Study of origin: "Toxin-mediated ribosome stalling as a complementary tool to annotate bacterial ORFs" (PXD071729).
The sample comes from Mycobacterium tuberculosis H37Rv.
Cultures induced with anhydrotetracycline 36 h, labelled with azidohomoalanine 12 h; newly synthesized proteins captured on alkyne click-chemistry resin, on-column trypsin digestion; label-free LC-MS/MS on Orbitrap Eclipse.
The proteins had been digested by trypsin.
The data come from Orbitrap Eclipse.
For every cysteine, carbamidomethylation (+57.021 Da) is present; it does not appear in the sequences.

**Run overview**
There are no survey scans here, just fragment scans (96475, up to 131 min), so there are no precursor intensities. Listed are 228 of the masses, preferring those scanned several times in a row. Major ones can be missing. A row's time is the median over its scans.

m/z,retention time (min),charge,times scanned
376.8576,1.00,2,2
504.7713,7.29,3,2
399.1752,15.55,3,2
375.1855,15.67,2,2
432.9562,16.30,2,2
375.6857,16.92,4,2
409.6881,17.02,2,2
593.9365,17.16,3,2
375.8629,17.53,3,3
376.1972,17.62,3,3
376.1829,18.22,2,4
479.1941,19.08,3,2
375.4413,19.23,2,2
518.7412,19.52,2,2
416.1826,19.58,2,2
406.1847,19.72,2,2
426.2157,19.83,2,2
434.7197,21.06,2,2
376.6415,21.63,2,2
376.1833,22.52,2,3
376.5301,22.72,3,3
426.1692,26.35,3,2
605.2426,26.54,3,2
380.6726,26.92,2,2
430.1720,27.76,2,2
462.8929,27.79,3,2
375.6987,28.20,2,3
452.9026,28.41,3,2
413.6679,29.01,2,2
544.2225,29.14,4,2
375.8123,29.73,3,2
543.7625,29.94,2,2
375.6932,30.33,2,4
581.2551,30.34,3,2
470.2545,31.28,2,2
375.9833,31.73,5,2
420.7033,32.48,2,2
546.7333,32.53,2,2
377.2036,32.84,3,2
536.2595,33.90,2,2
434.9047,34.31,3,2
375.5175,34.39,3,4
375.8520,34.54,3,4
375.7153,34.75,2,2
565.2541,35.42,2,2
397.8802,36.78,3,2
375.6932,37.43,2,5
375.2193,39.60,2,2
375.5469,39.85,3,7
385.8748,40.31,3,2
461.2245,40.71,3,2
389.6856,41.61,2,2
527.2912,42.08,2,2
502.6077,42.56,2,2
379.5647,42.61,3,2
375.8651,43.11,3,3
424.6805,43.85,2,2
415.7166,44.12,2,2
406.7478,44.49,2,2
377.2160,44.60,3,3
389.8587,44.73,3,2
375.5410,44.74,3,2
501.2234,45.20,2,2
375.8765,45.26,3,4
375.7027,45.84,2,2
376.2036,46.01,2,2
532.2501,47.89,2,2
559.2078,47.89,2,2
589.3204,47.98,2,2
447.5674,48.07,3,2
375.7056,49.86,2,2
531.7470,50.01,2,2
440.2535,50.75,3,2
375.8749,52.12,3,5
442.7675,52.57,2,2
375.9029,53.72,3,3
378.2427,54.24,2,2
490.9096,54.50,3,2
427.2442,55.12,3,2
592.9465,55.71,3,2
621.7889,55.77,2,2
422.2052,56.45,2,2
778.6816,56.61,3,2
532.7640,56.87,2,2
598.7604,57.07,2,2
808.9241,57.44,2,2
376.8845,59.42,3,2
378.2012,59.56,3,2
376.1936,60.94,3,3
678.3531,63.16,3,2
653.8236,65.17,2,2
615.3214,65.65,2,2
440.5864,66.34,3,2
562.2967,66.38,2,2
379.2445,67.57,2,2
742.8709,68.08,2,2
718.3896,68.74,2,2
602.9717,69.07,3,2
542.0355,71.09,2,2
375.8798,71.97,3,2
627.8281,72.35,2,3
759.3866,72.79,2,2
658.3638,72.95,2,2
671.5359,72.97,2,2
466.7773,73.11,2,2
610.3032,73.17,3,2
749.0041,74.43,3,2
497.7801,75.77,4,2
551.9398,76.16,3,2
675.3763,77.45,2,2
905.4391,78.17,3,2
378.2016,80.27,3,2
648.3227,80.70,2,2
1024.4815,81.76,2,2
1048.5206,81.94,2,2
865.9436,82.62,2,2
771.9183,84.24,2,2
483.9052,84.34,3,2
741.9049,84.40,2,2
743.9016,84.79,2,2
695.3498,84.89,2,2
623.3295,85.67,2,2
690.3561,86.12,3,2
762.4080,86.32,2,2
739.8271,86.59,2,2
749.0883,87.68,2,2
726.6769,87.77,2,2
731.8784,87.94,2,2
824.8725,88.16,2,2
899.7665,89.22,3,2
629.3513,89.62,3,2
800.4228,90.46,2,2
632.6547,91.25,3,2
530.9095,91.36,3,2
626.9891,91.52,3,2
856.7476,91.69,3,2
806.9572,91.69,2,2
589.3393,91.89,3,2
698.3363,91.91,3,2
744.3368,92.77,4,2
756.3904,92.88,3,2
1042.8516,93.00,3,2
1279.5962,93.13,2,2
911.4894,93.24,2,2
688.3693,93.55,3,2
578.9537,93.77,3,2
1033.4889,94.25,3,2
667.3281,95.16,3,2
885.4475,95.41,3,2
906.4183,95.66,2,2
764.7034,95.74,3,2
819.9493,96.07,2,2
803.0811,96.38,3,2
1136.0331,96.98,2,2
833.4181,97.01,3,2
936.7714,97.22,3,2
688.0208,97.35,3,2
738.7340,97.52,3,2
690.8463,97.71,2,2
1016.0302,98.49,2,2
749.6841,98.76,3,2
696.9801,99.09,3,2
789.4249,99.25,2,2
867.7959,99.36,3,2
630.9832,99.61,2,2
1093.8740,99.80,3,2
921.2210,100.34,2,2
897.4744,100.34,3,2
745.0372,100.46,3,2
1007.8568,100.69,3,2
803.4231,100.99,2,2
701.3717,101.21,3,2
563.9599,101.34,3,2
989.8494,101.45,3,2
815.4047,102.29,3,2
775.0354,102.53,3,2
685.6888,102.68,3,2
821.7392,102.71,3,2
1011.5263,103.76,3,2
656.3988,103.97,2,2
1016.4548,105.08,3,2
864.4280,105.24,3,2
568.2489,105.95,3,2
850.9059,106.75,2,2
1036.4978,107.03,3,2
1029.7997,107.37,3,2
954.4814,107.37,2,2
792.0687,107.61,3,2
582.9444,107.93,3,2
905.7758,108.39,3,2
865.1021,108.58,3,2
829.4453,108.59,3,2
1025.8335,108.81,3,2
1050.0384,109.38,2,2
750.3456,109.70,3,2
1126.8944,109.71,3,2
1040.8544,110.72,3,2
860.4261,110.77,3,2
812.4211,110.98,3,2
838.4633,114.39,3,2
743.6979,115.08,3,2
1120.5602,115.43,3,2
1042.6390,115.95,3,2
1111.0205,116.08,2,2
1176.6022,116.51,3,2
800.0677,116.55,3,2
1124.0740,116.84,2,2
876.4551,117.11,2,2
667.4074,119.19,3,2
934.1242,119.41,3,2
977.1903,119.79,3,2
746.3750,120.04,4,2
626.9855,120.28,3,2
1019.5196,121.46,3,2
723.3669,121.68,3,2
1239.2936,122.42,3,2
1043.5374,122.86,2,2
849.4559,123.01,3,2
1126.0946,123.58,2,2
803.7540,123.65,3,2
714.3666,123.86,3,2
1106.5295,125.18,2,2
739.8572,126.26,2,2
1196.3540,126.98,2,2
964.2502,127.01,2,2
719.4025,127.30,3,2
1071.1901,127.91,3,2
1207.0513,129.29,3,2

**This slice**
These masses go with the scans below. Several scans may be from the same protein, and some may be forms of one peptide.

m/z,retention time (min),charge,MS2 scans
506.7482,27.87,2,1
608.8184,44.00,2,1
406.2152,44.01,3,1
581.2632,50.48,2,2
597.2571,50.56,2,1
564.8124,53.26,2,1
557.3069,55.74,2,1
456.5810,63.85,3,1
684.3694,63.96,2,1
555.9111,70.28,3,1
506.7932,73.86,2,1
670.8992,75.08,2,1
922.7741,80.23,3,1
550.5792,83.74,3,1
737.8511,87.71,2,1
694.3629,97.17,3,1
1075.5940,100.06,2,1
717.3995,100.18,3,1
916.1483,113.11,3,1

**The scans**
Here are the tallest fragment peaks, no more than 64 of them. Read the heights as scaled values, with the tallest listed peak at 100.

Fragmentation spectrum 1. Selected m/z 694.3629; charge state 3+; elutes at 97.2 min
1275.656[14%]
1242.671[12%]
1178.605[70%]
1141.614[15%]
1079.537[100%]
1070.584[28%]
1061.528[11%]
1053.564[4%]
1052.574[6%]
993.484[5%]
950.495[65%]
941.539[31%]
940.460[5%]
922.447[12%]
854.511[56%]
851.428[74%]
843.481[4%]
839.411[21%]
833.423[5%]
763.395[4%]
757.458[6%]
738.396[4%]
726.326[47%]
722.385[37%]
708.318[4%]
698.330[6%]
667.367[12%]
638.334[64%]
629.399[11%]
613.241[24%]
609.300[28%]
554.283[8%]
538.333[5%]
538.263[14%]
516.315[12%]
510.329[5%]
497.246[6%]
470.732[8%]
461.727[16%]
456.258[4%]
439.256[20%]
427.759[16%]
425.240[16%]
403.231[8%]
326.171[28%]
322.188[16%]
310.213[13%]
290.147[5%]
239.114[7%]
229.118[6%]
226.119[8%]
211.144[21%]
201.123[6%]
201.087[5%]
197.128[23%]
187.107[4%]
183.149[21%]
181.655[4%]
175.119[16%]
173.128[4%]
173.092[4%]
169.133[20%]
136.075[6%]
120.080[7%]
Interpreted peaks: 175.12: y1, 239.11: b2, 290.15: y2, 403.23: y3, 427.76: y7++, 461.73: b9-H2O++, 470.73: b9++, 497.25: b10-H2O++, 516.32: y4, 613.24: b6, 629.40: y5, 698.33: a7, 708.32: b7-H2O, 726.33: b7, 757.46: y6, 839.41: b8, 854.51: y7, 922.45: b9-H2O, 940.46: b9, 941.54: y8, 993.48: b10-H2O, 1052.57: y9-H2O, 1053.56: y9-NH3, 1070.58: y9, 1141.61: y10, 1242.67: y11
Sequences that fit:
#1 THGMDAILTAESPQLLIDR, confident
Likely also present: LPVEVELASEFR [z=2] - 211.14: b2, 310.21: b3, 322.19: y2, 439.26: b4, 538.26: y4, 609.30: y5, 667.37: b6, 722.39: y6, 851.43: y7, 950.50: y8, 1079.54: y9, 1178.61: y10, 1275.66: y11

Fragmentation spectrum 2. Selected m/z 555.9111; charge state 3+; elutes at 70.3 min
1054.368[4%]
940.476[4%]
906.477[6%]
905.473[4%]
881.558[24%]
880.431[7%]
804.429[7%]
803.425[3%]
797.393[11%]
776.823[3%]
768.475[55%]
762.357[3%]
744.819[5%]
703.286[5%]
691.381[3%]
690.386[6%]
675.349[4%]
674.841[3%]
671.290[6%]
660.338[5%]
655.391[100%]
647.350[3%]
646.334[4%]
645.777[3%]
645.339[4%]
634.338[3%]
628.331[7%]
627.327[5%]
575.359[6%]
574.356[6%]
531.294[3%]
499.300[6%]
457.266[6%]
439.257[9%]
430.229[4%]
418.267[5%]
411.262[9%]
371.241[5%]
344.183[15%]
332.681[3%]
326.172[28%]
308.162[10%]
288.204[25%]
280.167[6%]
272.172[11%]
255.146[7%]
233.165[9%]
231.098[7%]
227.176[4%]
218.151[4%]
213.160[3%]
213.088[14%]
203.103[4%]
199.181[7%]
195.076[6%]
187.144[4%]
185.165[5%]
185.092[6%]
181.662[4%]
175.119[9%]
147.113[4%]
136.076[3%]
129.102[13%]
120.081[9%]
Interpreted peaks: 120.08: immonium F, 175.12: y1, 233.17: a2, 288.20: y2, 531.29: y4, 645.78: y9++, 660.34: y5, 671.29: y10-CH4SO++, 703.29: y10++, 744.82: y11-CH4SO++, 776.82: y11++, 797.39: y6, 880.43: y7-CH4SO
Sequences that fit:
#1 IFDCWM[Oxidation]HEQDIR, probable
Likely also present: ETLLVGQVPR [z=2] - 231.10: b2, 272.17: y2, 344.18: b3, 371.24: y3, 457.27: b4, 499.30: y4, 655.39: y6, 768.48: y7, 881.56: y8

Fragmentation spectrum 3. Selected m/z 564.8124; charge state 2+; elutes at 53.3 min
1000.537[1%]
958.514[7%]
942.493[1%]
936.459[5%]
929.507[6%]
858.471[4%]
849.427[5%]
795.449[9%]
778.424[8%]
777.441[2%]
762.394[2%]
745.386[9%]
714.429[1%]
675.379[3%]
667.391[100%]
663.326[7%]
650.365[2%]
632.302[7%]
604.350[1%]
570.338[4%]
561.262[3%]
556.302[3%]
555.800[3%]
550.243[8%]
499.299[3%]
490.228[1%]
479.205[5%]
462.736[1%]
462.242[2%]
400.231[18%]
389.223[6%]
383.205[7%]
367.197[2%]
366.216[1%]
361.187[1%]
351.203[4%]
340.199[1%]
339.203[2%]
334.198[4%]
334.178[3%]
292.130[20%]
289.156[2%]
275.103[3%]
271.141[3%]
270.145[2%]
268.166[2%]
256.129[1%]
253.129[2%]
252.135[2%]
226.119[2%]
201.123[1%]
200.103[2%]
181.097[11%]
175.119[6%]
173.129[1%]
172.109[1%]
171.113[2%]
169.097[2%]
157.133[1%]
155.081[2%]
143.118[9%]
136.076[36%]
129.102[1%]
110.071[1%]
Interpreted peaks: 136.08: immonium Y, 143.12: a2, 169.10: internal-PA, 171.11: b2, 175.12: y1, 226.12: internal-QP, 268.17: internal-PAV, 292.13: internal-YQ, 334.18: b3, 334.20: y6++, 383.21: y3-NH3, 400.23: y3, 499.30: y4, 556.30: parent-NH3++, 570.34: y5, 650.37: y6-NH3, 667.39: y6, 778.42: y7-NH3, 795.45: y7, 958.51: y8
Sequences that fit:
#1 GIYQPAVPQR, confident

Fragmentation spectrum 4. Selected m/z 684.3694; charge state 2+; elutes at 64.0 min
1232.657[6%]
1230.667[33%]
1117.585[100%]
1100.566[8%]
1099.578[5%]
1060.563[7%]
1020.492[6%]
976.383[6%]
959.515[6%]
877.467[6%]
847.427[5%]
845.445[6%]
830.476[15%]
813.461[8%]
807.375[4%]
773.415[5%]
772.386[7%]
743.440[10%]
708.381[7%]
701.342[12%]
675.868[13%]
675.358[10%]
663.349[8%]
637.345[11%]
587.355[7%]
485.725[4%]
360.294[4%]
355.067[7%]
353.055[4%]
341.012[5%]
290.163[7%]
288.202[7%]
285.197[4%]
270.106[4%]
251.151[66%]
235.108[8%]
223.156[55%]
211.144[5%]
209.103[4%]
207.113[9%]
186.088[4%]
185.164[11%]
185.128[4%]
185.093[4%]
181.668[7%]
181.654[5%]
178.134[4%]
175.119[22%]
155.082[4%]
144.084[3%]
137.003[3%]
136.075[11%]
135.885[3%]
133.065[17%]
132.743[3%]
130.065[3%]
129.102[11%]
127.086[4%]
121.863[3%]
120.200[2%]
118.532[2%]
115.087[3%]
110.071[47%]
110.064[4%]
Interpreted peaks: 110.07: immonium H, 175.12: y1, 223.16: a2, 251.15: b2, 290.16: b3-H2O, 587.36: y5, 675.36: parent-H2O++, 743.44: y7, 830.48: y8, 959.52: y9, 1060.56: y10, 1099.58: y11-H2O, 1100.57: y11-NH3, 1117.59: y11, 1230.67: y12
Sequences that fit:
#1 HLGTESGVGLLER, confident

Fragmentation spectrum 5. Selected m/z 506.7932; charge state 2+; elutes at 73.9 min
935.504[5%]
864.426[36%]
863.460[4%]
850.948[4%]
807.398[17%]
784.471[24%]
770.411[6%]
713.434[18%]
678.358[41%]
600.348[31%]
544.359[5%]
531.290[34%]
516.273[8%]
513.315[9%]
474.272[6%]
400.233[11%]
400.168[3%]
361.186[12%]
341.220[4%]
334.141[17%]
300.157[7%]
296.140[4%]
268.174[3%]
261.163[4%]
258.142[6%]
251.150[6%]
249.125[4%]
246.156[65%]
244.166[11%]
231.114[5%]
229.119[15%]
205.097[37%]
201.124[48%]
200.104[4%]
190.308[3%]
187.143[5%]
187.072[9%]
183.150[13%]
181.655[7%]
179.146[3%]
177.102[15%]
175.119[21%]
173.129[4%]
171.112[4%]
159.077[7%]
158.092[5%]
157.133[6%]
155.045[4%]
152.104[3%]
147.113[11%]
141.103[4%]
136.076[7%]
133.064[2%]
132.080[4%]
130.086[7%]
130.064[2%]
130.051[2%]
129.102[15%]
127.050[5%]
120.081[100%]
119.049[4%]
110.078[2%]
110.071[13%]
Interpreted peaks: 158.09: y1-NH3, 175.12: y1, 201.12: a2, 229.12: b2, 300.16: b3, 400.23: y3, 513.32: y4, 600.35: y5, 713.43: y6, 784.47: y7
Sequences that fit:
#1 DIALSLPQR, confident
Likely also present: FGEFGLDAR [z=2] - 205.10: b2, 246.16: y2, 334.14: b3, 361.19: y3, 474.27: y4, 531.29: y5, 678.36: y6, 807.40: y7, 864.43: y8

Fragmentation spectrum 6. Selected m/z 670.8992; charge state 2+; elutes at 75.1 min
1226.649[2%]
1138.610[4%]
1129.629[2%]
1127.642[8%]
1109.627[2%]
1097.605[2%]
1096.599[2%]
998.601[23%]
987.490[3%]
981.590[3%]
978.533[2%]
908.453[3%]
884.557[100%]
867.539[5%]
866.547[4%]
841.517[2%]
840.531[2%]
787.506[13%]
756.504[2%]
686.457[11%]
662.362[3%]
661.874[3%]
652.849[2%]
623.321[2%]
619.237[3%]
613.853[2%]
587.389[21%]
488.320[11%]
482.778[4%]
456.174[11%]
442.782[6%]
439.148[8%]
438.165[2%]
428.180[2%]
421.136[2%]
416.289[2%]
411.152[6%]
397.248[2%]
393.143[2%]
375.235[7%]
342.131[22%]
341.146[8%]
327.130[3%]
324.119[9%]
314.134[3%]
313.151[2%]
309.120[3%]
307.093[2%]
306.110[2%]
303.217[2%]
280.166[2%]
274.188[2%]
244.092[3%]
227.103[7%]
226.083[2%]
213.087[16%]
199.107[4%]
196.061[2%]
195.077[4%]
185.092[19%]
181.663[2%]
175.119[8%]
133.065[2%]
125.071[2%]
Interpreted peaks: 327.13: b3-NH3, 416.29: y4, 442.78: y8++, 756.50: y7, 867.54: y8-NH3, 884.56: y8, 978.53: b9-H2O
Sequences that fit:
#1 QSQLQVQIAVVK, probable
Likely also present: DPENPTVVLTVR [z=2] - 175.12: y1, 213.09: b2, 274.19: y2, 342.13: b3, 375.24: y3, 456.17: b4, 488.32: y4, 587.39: y5, 686.46: y6, 787.51: y7, 998.60: y9, 1127.64: y10

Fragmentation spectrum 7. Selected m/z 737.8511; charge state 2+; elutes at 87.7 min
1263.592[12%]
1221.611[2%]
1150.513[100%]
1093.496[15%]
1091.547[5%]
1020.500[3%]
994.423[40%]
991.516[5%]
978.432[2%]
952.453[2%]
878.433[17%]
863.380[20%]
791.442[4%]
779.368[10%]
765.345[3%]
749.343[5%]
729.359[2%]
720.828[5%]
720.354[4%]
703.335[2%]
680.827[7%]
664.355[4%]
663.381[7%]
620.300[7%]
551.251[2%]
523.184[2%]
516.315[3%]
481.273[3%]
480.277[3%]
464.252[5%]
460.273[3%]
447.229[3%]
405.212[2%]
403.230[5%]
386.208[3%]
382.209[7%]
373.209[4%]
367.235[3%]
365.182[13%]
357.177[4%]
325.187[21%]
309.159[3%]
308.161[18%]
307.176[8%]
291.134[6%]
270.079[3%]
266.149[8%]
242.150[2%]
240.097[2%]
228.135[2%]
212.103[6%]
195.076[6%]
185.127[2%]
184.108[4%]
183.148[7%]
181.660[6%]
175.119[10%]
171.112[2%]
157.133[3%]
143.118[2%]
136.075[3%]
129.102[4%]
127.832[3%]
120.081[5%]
Interpreted peaks: 175.12: y1, 184.11: a2, 195.08: b2-NH3, 212.10: b2, 307.18: b3-H2O, 308.16: b3-NH3, 325.19: b3, 365.18: b4-NH3, 367.24: internal-PIGV, 382.21: b4, 460.27: y3, 464.25: b5-NH3, 481.27: b5, 620.30: y4, 680.83: y11++, 749.34: y5, 863.38: y6, 994.42: y7, 1093.50: y8, 1150.51: y9, 1263.59: y10
Sequences that fit:
#1 NPIGVMNECWVR, confident
Likely also present: LGEHNIDVLEGNEQFINAAK [z=3] - 171.11: b2, 403.23: y4, 516.32: y5, 663.38: y6, 779.37: b7, 791.44: y7, 878.43: b8, 991.52: b9, 1091.55: y10

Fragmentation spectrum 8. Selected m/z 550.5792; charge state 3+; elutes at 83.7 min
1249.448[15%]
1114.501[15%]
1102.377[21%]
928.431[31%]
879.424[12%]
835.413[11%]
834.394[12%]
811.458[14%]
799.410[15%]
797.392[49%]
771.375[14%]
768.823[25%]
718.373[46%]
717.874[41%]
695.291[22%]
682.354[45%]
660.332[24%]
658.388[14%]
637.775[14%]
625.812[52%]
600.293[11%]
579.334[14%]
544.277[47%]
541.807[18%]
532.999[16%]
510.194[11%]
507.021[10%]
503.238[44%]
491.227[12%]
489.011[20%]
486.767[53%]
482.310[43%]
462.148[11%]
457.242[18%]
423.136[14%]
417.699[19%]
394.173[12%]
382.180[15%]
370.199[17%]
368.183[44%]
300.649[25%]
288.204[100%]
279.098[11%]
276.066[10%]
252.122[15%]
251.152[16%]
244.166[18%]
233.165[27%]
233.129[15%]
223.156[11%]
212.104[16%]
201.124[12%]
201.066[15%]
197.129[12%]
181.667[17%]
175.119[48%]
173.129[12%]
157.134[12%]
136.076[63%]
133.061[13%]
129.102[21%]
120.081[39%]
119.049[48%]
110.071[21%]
Compared with scan 2, the neutral mass is about 16.00 Da lighter. Shared peaks include scan 2's y1, y2, y5 and y6. Shifted by that mass, divided by the ion's charge: scan 2's y9++ to 637.78, y10++ to 695.29, y11++ to 768.82.
Interpreted peaks: 110.07: immonium H, 120.08: immonium F, 175.12: y1, 233.17: a2, 288.20: y2, 423.14: internal-FDC, 462.15: internal-DCW, 510.19: internal-HEQD, 637.78: y9++, 660.33: y5, 695.29: y10++, 768.82: y11++, 797.39: y6, 928.43: y7, 1114.50: y8
Sequences that fit:
#1 IFDCWMHEQDIR, confident

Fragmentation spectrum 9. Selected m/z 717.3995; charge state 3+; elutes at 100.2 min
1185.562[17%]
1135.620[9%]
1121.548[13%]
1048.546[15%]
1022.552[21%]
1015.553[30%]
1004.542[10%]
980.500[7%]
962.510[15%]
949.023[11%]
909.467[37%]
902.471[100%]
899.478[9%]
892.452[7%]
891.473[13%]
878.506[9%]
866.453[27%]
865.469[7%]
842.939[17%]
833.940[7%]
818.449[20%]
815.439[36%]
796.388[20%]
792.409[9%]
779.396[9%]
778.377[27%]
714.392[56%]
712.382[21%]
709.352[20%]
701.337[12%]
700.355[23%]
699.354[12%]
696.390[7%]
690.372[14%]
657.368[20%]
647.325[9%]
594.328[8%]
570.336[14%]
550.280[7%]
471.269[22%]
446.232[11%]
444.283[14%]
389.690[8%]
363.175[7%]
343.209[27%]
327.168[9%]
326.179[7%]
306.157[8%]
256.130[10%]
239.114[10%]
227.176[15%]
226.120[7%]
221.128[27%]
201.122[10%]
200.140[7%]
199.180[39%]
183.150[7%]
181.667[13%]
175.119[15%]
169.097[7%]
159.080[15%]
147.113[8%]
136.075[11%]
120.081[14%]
Interpreted peaks: 169.10: internal-PA, 175.12: y1, 199.18: a2, 201.12: internal-SL, 226.12: internal-QP, 227.18: b2, 256.13: internal-PAS, 326.18: y3-NH3, 327.17: internal-PASA, 343.21: y3, 471.27: y4, 570.34: y5, 657.37: y6, 714.39: y7, 815.44: y8, 902.47: y9, 962.51: y20++, 1004.54: b11-H2O, 1015.55: y10, 1022.55: b11
Sequences that fit:
#1 IIPASAGPLDSLISTGSVQPAR, confident

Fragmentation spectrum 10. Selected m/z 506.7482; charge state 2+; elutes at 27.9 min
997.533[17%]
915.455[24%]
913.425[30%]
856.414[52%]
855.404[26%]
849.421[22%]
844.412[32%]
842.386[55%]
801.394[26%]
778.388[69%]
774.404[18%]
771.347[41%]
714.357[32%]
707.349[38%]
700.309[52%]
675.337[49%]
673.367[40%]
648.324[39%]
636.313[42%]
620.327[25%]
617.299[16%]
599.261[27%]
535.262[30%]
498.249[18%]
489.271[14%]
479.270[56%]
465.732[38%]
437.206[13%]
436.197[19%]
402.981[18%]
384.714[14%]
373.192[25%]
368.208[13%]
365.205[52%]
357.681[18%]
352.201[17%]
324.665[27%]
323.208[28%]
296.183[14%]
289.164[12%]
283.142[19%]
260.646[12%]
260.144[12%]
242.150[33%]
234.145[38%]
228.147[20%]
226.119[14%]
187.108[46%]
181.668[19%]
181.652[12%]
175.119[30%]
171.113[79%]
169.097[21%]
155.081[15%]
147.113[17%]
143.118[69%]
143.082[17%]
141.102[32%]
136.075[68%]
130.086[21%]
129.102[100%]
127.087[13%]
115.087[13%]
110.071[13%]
Interpreted peaks: 136.08: immonium Y, 143.12: a2, 171.11: b2, 175.12: y1, 242.15: b3, 289.16: y3, 436.20: y4, 535.26: y5-CH4SO, 599.26: y5, 636.31: y6-CH4SO, 700.31: y6, 707.35: y7-CH4SO, 771.35: y7, 778.39: y8-CH4SO, 842.39: y8, 849.42: y9-CH4SO, 913.43: y9
Sequences that fit:
#1 VAAATYM[Oxidation]GGR, confident

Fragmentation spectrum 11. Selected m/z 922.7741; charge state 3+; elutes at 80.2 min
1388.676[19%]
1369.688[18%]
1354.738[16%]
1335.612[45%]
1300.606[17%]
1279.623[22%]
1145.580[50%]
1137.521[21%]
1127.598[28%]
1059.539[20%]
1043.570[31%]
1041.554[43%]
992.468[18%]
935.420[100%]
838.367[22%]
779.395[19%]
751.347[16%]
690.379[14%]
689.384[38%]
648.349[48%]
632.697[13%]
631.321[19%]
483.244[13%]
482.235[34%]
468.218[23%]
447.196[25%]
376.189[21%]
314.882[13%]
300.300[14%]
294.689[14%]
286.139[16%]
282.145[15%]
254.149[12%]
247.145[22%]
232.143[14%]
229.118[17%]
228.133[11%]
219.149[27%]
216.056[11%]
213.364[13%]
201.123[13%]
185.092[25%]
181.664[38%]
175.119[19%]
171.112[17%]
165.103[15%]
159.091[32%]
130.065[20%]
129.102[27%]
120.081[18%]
Interpreted peaks: 159.09: immonium W, 175.12: y1, 232.14: y2, 286.14: internal-TPS, 468.22: y9++, 482.24: y4, 751.35: y7, 838.37: y8, 935.42: y9, 1137.52: y11, 1335.61: y13
Sequences that fit:
#1 KVLASLSDDEWNAPTTTPSGPDSYGR with an M+2 precursor, likely
#2 KVLASLSDDEWN[Deamidated]APTTTPSGPDSYGR with an M+1 precursor, unlikely

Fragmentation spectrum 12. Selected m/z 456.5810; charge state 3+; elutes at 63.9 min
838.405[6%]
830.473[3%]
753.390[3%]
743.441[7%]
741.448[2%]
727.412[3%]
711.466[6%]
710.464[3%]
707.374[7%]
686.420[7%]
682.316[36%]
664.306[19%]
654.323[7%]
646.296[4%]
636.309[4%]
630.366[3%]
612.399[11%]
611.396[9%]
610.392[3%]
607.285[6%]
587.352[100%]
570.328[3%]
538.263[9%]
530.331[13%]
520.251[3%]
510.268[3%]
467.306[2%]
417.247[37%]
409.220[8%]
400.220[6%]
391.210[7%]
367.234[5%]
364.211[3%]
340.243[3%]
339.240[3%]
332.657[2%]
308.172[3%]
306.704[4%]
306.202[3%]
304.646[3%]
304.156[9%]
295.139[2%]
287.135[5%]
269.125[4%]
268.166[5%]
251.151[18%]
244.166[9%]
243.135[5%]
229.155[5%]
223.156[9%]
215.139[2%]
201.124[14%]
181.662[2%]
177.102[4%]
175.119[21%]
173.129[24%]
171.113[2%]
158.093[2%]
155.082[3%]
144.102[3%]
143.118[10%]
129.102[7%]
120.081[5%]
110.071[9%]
Same neutral mass as scan 4, in a different charge state and at about the same time. Shared peaks include that scan's b2, y1, y5, y7 and y8.
Interpreted peaks: 110.07: immonium H, 143.12: internal-LG-CO, 158.09: y1-NH3, 171.11: internal-LG, 175.12: y1, 215.14: internal-LE-CO, 223.16: a2, 243.14: internal-LE, 251.15: b2, 287.14: y2-NH3, 308.17: b3, 332.66: b7-H2O++, 391.21: b4-H2O, 400.22: y3-NH3, 409.22: b4, 417.25: y3, 510.27: a5, 520.25: b5-H2O, 530.33: y4, 538.26: b5, 570.33: y5-NH3, 587.35: y5, 607.29: b6-H2O, 654.32: a7, 664.31: b7-H2O, 682.32: b7, 686.42: y6, 743.44: y7, 830.47: y8, 838.41: b9
Sequences that fit:
#1 HLGTESGVGLLER, confident

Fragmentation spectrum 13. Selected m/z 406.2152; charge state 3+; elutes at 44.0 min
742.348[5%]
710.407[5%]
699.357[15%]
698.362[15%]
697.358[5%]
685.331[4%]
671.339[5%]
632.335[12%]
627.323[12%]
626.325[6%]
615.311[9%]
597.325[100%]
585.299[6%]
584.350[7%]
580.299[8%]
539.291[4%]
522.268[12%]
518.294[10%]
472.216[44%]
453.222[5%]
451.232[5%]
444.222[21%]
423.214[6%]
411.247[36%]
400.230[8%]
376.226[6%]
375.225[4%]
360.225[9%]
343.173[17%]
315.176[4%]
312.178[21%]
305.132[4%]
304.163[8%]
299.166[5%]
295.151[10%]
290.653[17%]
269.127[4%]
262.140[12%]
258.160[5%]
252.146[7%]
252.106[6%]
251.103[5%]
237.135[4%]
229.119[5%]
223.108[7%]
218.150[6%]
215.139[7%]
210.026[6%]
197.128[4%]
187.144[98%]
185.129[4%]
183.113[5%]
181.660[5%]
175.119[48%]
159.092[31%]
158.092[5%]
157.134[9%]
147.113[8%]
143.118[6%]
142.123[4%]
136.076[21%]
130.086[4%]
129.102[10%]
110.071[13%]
Interpreted peaks: 158.09: y1-NH3, 175.12: y1, 304.16: y2, 315.18: a3, 343.17: b3, 444.22: a4, 472.22: b4, 518.29: y4, 585.30: b5, 615.31: y5-NH3, 632.34: y5
Sequences that fit:
#1 RGEEINLTER, confident
Likely also present: AGYAFER [z=2] - 451.23: y3, 522.27: y4, 685.33: y5, 742.35: y6

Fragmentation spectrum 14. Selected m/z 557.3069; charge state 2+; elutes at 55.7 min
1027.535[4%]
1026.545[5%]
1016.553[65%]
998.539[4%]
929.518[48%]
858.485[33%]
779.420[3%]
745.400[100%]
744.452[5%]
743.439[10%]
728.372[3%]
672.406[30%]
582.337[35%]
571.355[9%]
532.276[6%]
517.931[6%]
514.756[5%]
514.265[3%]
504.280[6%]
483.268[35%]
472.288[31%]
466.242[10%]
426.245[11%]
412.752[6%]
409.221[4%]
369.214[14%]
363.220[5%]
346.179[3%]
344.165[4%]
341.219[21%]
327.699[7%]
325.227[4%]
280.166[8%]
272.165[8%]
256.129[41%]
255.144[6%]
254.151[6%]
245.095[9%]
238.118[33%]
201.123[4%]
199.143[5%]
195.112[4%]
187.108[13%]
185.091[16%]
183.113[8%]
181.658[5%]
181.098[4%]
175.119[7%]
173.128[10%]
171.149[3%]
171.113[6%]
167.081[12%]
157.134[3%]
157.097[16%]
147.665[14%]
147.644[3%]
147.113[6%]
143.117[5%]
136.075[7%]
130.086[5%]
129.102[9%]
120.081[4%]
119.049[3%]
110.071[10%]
Interpreted peaks: 136.08: immonium Y, 157.10: a2, 167.08: b2-H2O, 175.12: y1, 185.09: b2, 238.12: b3-H2O, 254.15: internal-VGP, 255.14: y2-NH3, 256.13: b3, 341.22: a4, 369.21: b4, 409.22: y4-NH3, 426.25: y4, 466.24: y5-NH3, 483.27: y5, 504.28: a5, 514.27: b5-H2O, 532.28: b5, 582.34: y6, 728.37: y7-NH3, 745.40: y7, 858.49: y8, 929.52: y9, 998.54: y10-H2O, 1016.55: y10
Sequences that fit:
#1 PSAIYVGPGPR, confident

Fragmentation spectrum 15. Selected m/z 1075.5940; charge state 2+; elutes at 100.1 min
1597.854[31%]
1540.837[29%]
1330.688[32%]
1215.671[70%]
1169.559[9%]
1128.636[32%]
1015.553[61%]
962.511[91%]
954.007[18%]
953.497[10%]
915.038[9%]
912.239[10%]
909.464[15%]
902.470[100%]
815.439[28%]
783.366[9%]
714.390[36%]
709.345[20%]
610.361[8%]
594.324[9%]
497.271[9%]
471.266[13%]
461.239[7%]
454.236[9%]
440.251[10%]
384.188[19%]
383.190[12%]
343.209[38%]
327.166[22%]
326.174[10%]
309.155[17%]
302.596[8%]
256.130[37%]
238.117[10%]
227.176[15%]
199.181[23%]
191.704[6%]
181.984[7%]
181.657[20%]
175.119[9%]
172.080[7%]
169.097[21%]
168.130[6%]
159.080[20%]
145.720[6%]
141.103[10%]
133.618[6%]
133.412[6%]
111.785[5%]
Same neutral mass as scan 9, at another charge and at about the same time. The peaks in common include scan 9's y1, y3, y4, y7, y8, y9, y10 and y20++.
Interpreted peaks: 141.10: internal-PA-CO, 169.10: internal-PA, 175.12: y1, 199.18: a2, 227.18: b2, 238.12: internal-PAS-H2O, 256.13: internal-PAS, 327.17: internal-PASA, 343.21: y3, 383.19: internal-GPLD, 384.19: internal-PASAG, 454.24: y4-NH3, 471.27: y4, 610.36: b7, 714.39: y7, 815.44: y8, 902.47: y9, 953.50: y20-H2O++, 954.01: y20-NH3++, 962.51: y20++, 1015.55: y10, 1128.64: y11, 1215.67: y12, 1330.69: y13, 1540.84: y15, 1597.85: y16
Sequences that fit:
#1 IIPASAGPLDSLISTGSVQPAR, confident

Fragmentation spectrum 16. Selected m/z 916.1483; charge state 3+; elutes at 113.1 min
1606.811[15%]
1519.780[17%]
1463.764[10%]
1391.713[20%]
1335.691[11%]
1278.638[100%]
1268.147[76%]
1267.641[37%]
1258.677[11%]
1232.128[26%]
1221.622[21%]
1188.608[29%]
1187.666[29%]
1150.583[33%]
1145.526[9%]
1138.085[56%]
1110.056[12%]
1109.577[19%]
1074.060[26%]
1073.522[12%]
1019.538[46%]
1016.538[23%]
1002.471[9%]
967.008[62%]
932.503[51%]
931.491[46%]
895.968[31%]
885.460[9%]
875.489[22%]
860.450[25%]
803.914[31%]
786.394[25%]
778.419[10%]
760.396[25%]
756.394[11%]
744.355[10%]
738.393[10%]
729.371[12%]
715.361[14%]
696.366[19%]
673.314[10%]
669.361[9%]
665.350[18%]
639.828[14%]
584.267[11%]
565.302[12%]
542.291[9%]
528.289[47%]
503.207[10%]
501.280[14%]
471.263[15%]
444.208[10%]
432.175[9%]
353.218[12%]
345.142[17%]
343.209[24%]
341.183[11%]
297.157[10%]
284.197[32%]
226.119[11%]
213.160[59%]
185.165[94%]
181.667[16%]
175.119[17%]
Interpreted peaks: 175.12: y1, 185.17: a2, 213.16: b2, 226.12: internal-GAP, 284.20: b3, 297.16: internal-GAPA, 343.21: y3, 345.14: internal-TGAD, 353.22: b4-H2O, 471.26: y5, 528.29: y6, 639.83: y14++, 665.35: y7, 696.37: y15++, 715.36: b8, 760.40: y17++, 803.91: y18++, 860.45: y19++, 875.49: y9, 885.46: b10, 895.97: y20++, 931.49: y21++, 932.50: y10, 967.01: y22++, 1016.54: y23++, 1019.54: y11, 1074.06: y24++, 1109.58: y25++, 1138.09: y26++, 1150.58: y12, 1188.61: y27++, 1221.62: y13, 1232.13: y28++, 1267.64: y29++, 1268.15: y29++ iso1, 1278.64: y14, 1391.71: y15, 1519.78: y17, 1606.81: y18
Sequences that fit:
#1 VIASTGADVAAALSGAIGAMSGPLHGGAPAR, confident

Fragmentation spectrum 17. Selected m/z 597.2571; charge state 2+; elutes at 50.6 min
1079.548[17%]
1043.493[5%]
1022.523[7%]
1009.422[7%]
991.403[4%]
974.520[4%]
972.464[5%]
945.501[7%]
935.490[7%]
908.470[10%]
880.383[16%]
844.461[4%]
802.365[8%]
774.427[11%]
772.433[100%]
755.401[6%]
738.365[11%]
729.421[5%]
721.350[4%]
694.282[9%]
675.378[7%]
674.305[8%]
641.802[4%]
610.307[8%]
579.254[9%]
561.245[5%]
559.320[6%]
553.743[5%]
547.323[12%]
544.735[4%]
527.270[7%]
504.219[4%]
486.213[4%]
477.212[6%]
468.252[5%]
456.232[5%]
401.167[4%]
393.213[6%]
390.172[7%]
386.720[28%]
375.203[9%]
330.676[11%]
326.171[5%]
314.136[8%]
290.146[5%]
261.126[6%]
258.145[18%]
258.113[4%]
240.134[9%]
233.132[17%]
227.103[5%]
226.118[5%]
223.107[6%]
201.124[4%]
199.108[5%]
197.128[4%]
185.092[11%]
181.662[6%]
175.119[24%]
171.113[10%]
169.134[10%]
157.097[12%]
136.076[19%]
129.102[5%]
Interpreted peaks: 157.10: a2, 175.12: y1, 185.09: b2, 314.14: b3, 401.17: b4, 504.22: y3-H2O, 544.74: y9-H2O++, 553.74: y9++, 561.25: y4-H2O, 579.25: y4, 694.28: y5, 880.38: y7, 1009.42: y8
Sequences that fit:
#1 SPESVDGW[Dioxidation]ER, probable

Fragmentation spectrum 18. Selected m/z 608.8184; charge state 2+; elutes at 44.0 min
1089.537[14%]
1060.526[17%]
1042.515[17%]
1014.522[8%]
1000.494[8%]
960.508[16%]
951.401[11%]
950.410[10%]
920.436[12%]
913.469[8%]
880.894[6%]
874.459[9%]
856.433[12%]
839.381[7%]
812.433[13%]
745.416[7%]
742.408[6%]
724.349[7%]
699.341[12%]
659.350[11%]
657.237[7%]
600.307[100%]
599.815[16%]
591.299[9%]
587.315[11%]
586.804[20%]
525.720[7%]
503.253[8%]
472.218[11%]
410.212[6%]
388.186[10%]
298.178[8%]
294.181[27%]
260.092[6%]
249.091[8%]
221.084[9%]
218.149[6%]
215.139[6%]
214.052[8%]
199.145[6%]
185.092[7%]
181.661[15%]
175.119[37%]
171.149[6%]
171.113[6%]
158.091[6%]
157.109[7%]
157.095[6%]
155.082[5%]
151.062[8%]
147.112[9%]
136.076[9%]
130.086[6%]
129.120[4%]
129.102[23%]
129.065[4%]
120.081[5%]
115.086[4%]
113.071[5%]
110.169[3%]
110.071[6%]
Interpreted peaks: 157.11: y1-H2O, 158.09: y1-NH3, 175.12: y1, 388.19: y3-NH3, 472.22: b4, 599.82: parent-H2O++, 600.31: parent-NH3++, 699.34: b6, 745.42: y6, 812.43: b7, 874.46: y7, 913.47: b8, 1014.52: a9, 1042.52: b9, 1060.53: y9
Sequences that fit:
#1 RGEEINLTER, confident

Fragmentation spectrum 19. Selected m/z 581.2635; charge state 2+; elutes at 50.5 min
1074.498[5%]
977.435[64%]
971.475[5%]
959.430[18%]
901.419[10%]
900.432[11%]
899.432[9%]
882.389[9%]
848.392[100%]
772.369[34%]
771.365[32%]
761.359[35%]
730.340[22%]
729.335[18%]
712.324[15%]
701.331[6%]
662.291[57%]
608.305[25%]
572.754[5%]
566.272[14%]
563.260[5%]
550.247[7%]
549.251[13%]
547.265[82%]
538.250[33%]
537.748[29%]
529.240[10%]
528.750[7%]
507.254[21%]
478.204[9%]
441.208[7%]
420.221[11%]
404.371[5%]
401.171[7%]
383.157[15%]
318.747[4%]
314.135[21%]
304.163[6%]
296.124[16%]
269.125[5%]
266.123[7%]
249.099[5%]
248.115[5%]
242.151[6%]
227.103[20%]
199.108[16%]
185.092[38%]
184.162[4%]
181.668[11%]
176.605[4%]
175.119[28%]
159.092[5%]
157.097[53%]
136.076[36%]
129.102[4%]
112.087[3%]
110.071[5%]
Compared with scan 17, this peptide measures about 31.99 Da lighter. Recurring here: scan 17's b2, b3, b4 and y1. Shifted by that mass, divided by the ion's charge: that scan's y4 to 547.27, y5 to 662.29, y7 to 848.39, y8 to 977.44, y9++ to 537.75.
Interpreted peaks: 112.09: immonium R-NH3, 157.10: a2, 159.09: immonium W, 175.12: y1, 185.09: b2, 199.11: internal-PE-CO, 227.10: internal-PE, 296.12: b3-H2O, 304.16: y2, 314.14: b3, 383.16: b4-H2O, 401.17: b4, 529.24: y9-NH3++, 537.75: y9++, 538.25: y9++ iso1, 547.27: y4, 572.75: parent-NH3++, 662.29: y5, 761.36: y6, 848.39: y7, 959.43: y8-H2O, 977.44: y8, 1074.50: y9
Sequences that fit:
#1 SPESVDGWER, confident
Likely also present: QHTGAAYLQYTSGSTR [z=3] - 266.12: b2, 420.22: y4, 507.25: y5, 566.27: b6, 608.31: y6, 729.34: b7, 771.37: y7

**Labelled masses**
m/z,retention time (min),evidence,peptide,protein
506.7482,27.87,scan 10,VAAATYM[Oxidation]GGR,Rv2190c
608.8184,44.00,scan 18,RGEEINLTER,vapB35
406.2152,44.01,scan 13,RGEEINLTER,vapB35
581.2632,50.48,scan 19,SPESVDGWER,citA
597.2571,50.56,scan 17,SPESVDGW[Dioxidation]ER,citA
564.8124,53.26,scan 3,GIYQPAVPQR,citA
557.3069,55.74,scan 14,PSAIYVGPGPR,citA
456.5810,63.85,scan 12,HLGTESGVGLLER,Conserved protein (O05777)
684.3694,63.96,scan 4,HLGTESGVGLLER,Conserved protein (O05777)
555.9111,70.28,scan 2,IFDCWM[Oxidation]HEQDIR,Conserved protein (O05777)
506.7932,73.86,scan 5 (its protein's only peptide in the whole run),DIALSLPQR,Transcriptional regulator (O06195) (rests on one peptide)
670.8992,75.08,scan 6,QSQLQVQIAVVK,Rv2190c
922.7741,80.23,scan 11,KVLASLSDDEWNAPTTTPSGPDSYGR with an M+2 precursor (uncertain),Conserved protein (O05777)
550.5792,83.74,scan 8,IFDCWMHEQDIR,Conserved protein (O05777)
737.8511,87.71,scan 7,NPIGVMNECWVR,Conserved protein (O05777)
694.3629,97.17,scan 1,THGMDAILTAESPQLLIDR,Rv2190c
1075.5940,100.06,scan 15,IIPASAGPLDSLISTGSVQPAR,vapB35
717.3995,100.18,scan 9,IIPASAGPLDSLISTGSVQPAR,vapB35
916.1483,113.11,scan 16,VIASTGADVAAALSGAIGAMSGPLHGGAPAR,citA

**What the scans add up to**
- Scans 1, 6 and 10: 3 peptides of Probable endopeptidase Rv2190c (Rv2190c, P9WHU3). These scans cover residues 106-134 and 191-202 of its 385 residues.
- Scans 2, 4, 7, 8, 11 and 12: 4 peptides of Conserved protein (Rv3099c, O05777). These scans cover residues 84-108, 118-143 and 149-160 of its 283 residues.
- Scans 3, 14, 16, 17 and 19: 4 peptides of Putative citrate synthase 2 (citA, P9WPD3). These scans cover residues 129-138, 187-217 and 348-368 of its 373 residues.
- Scans 9, 13, 15 and 18: 2 peptides of Antitoxin VapB35 (vapB35, P9WF17). These scans cover residues 22-31 and 38-59 of its 90 residues.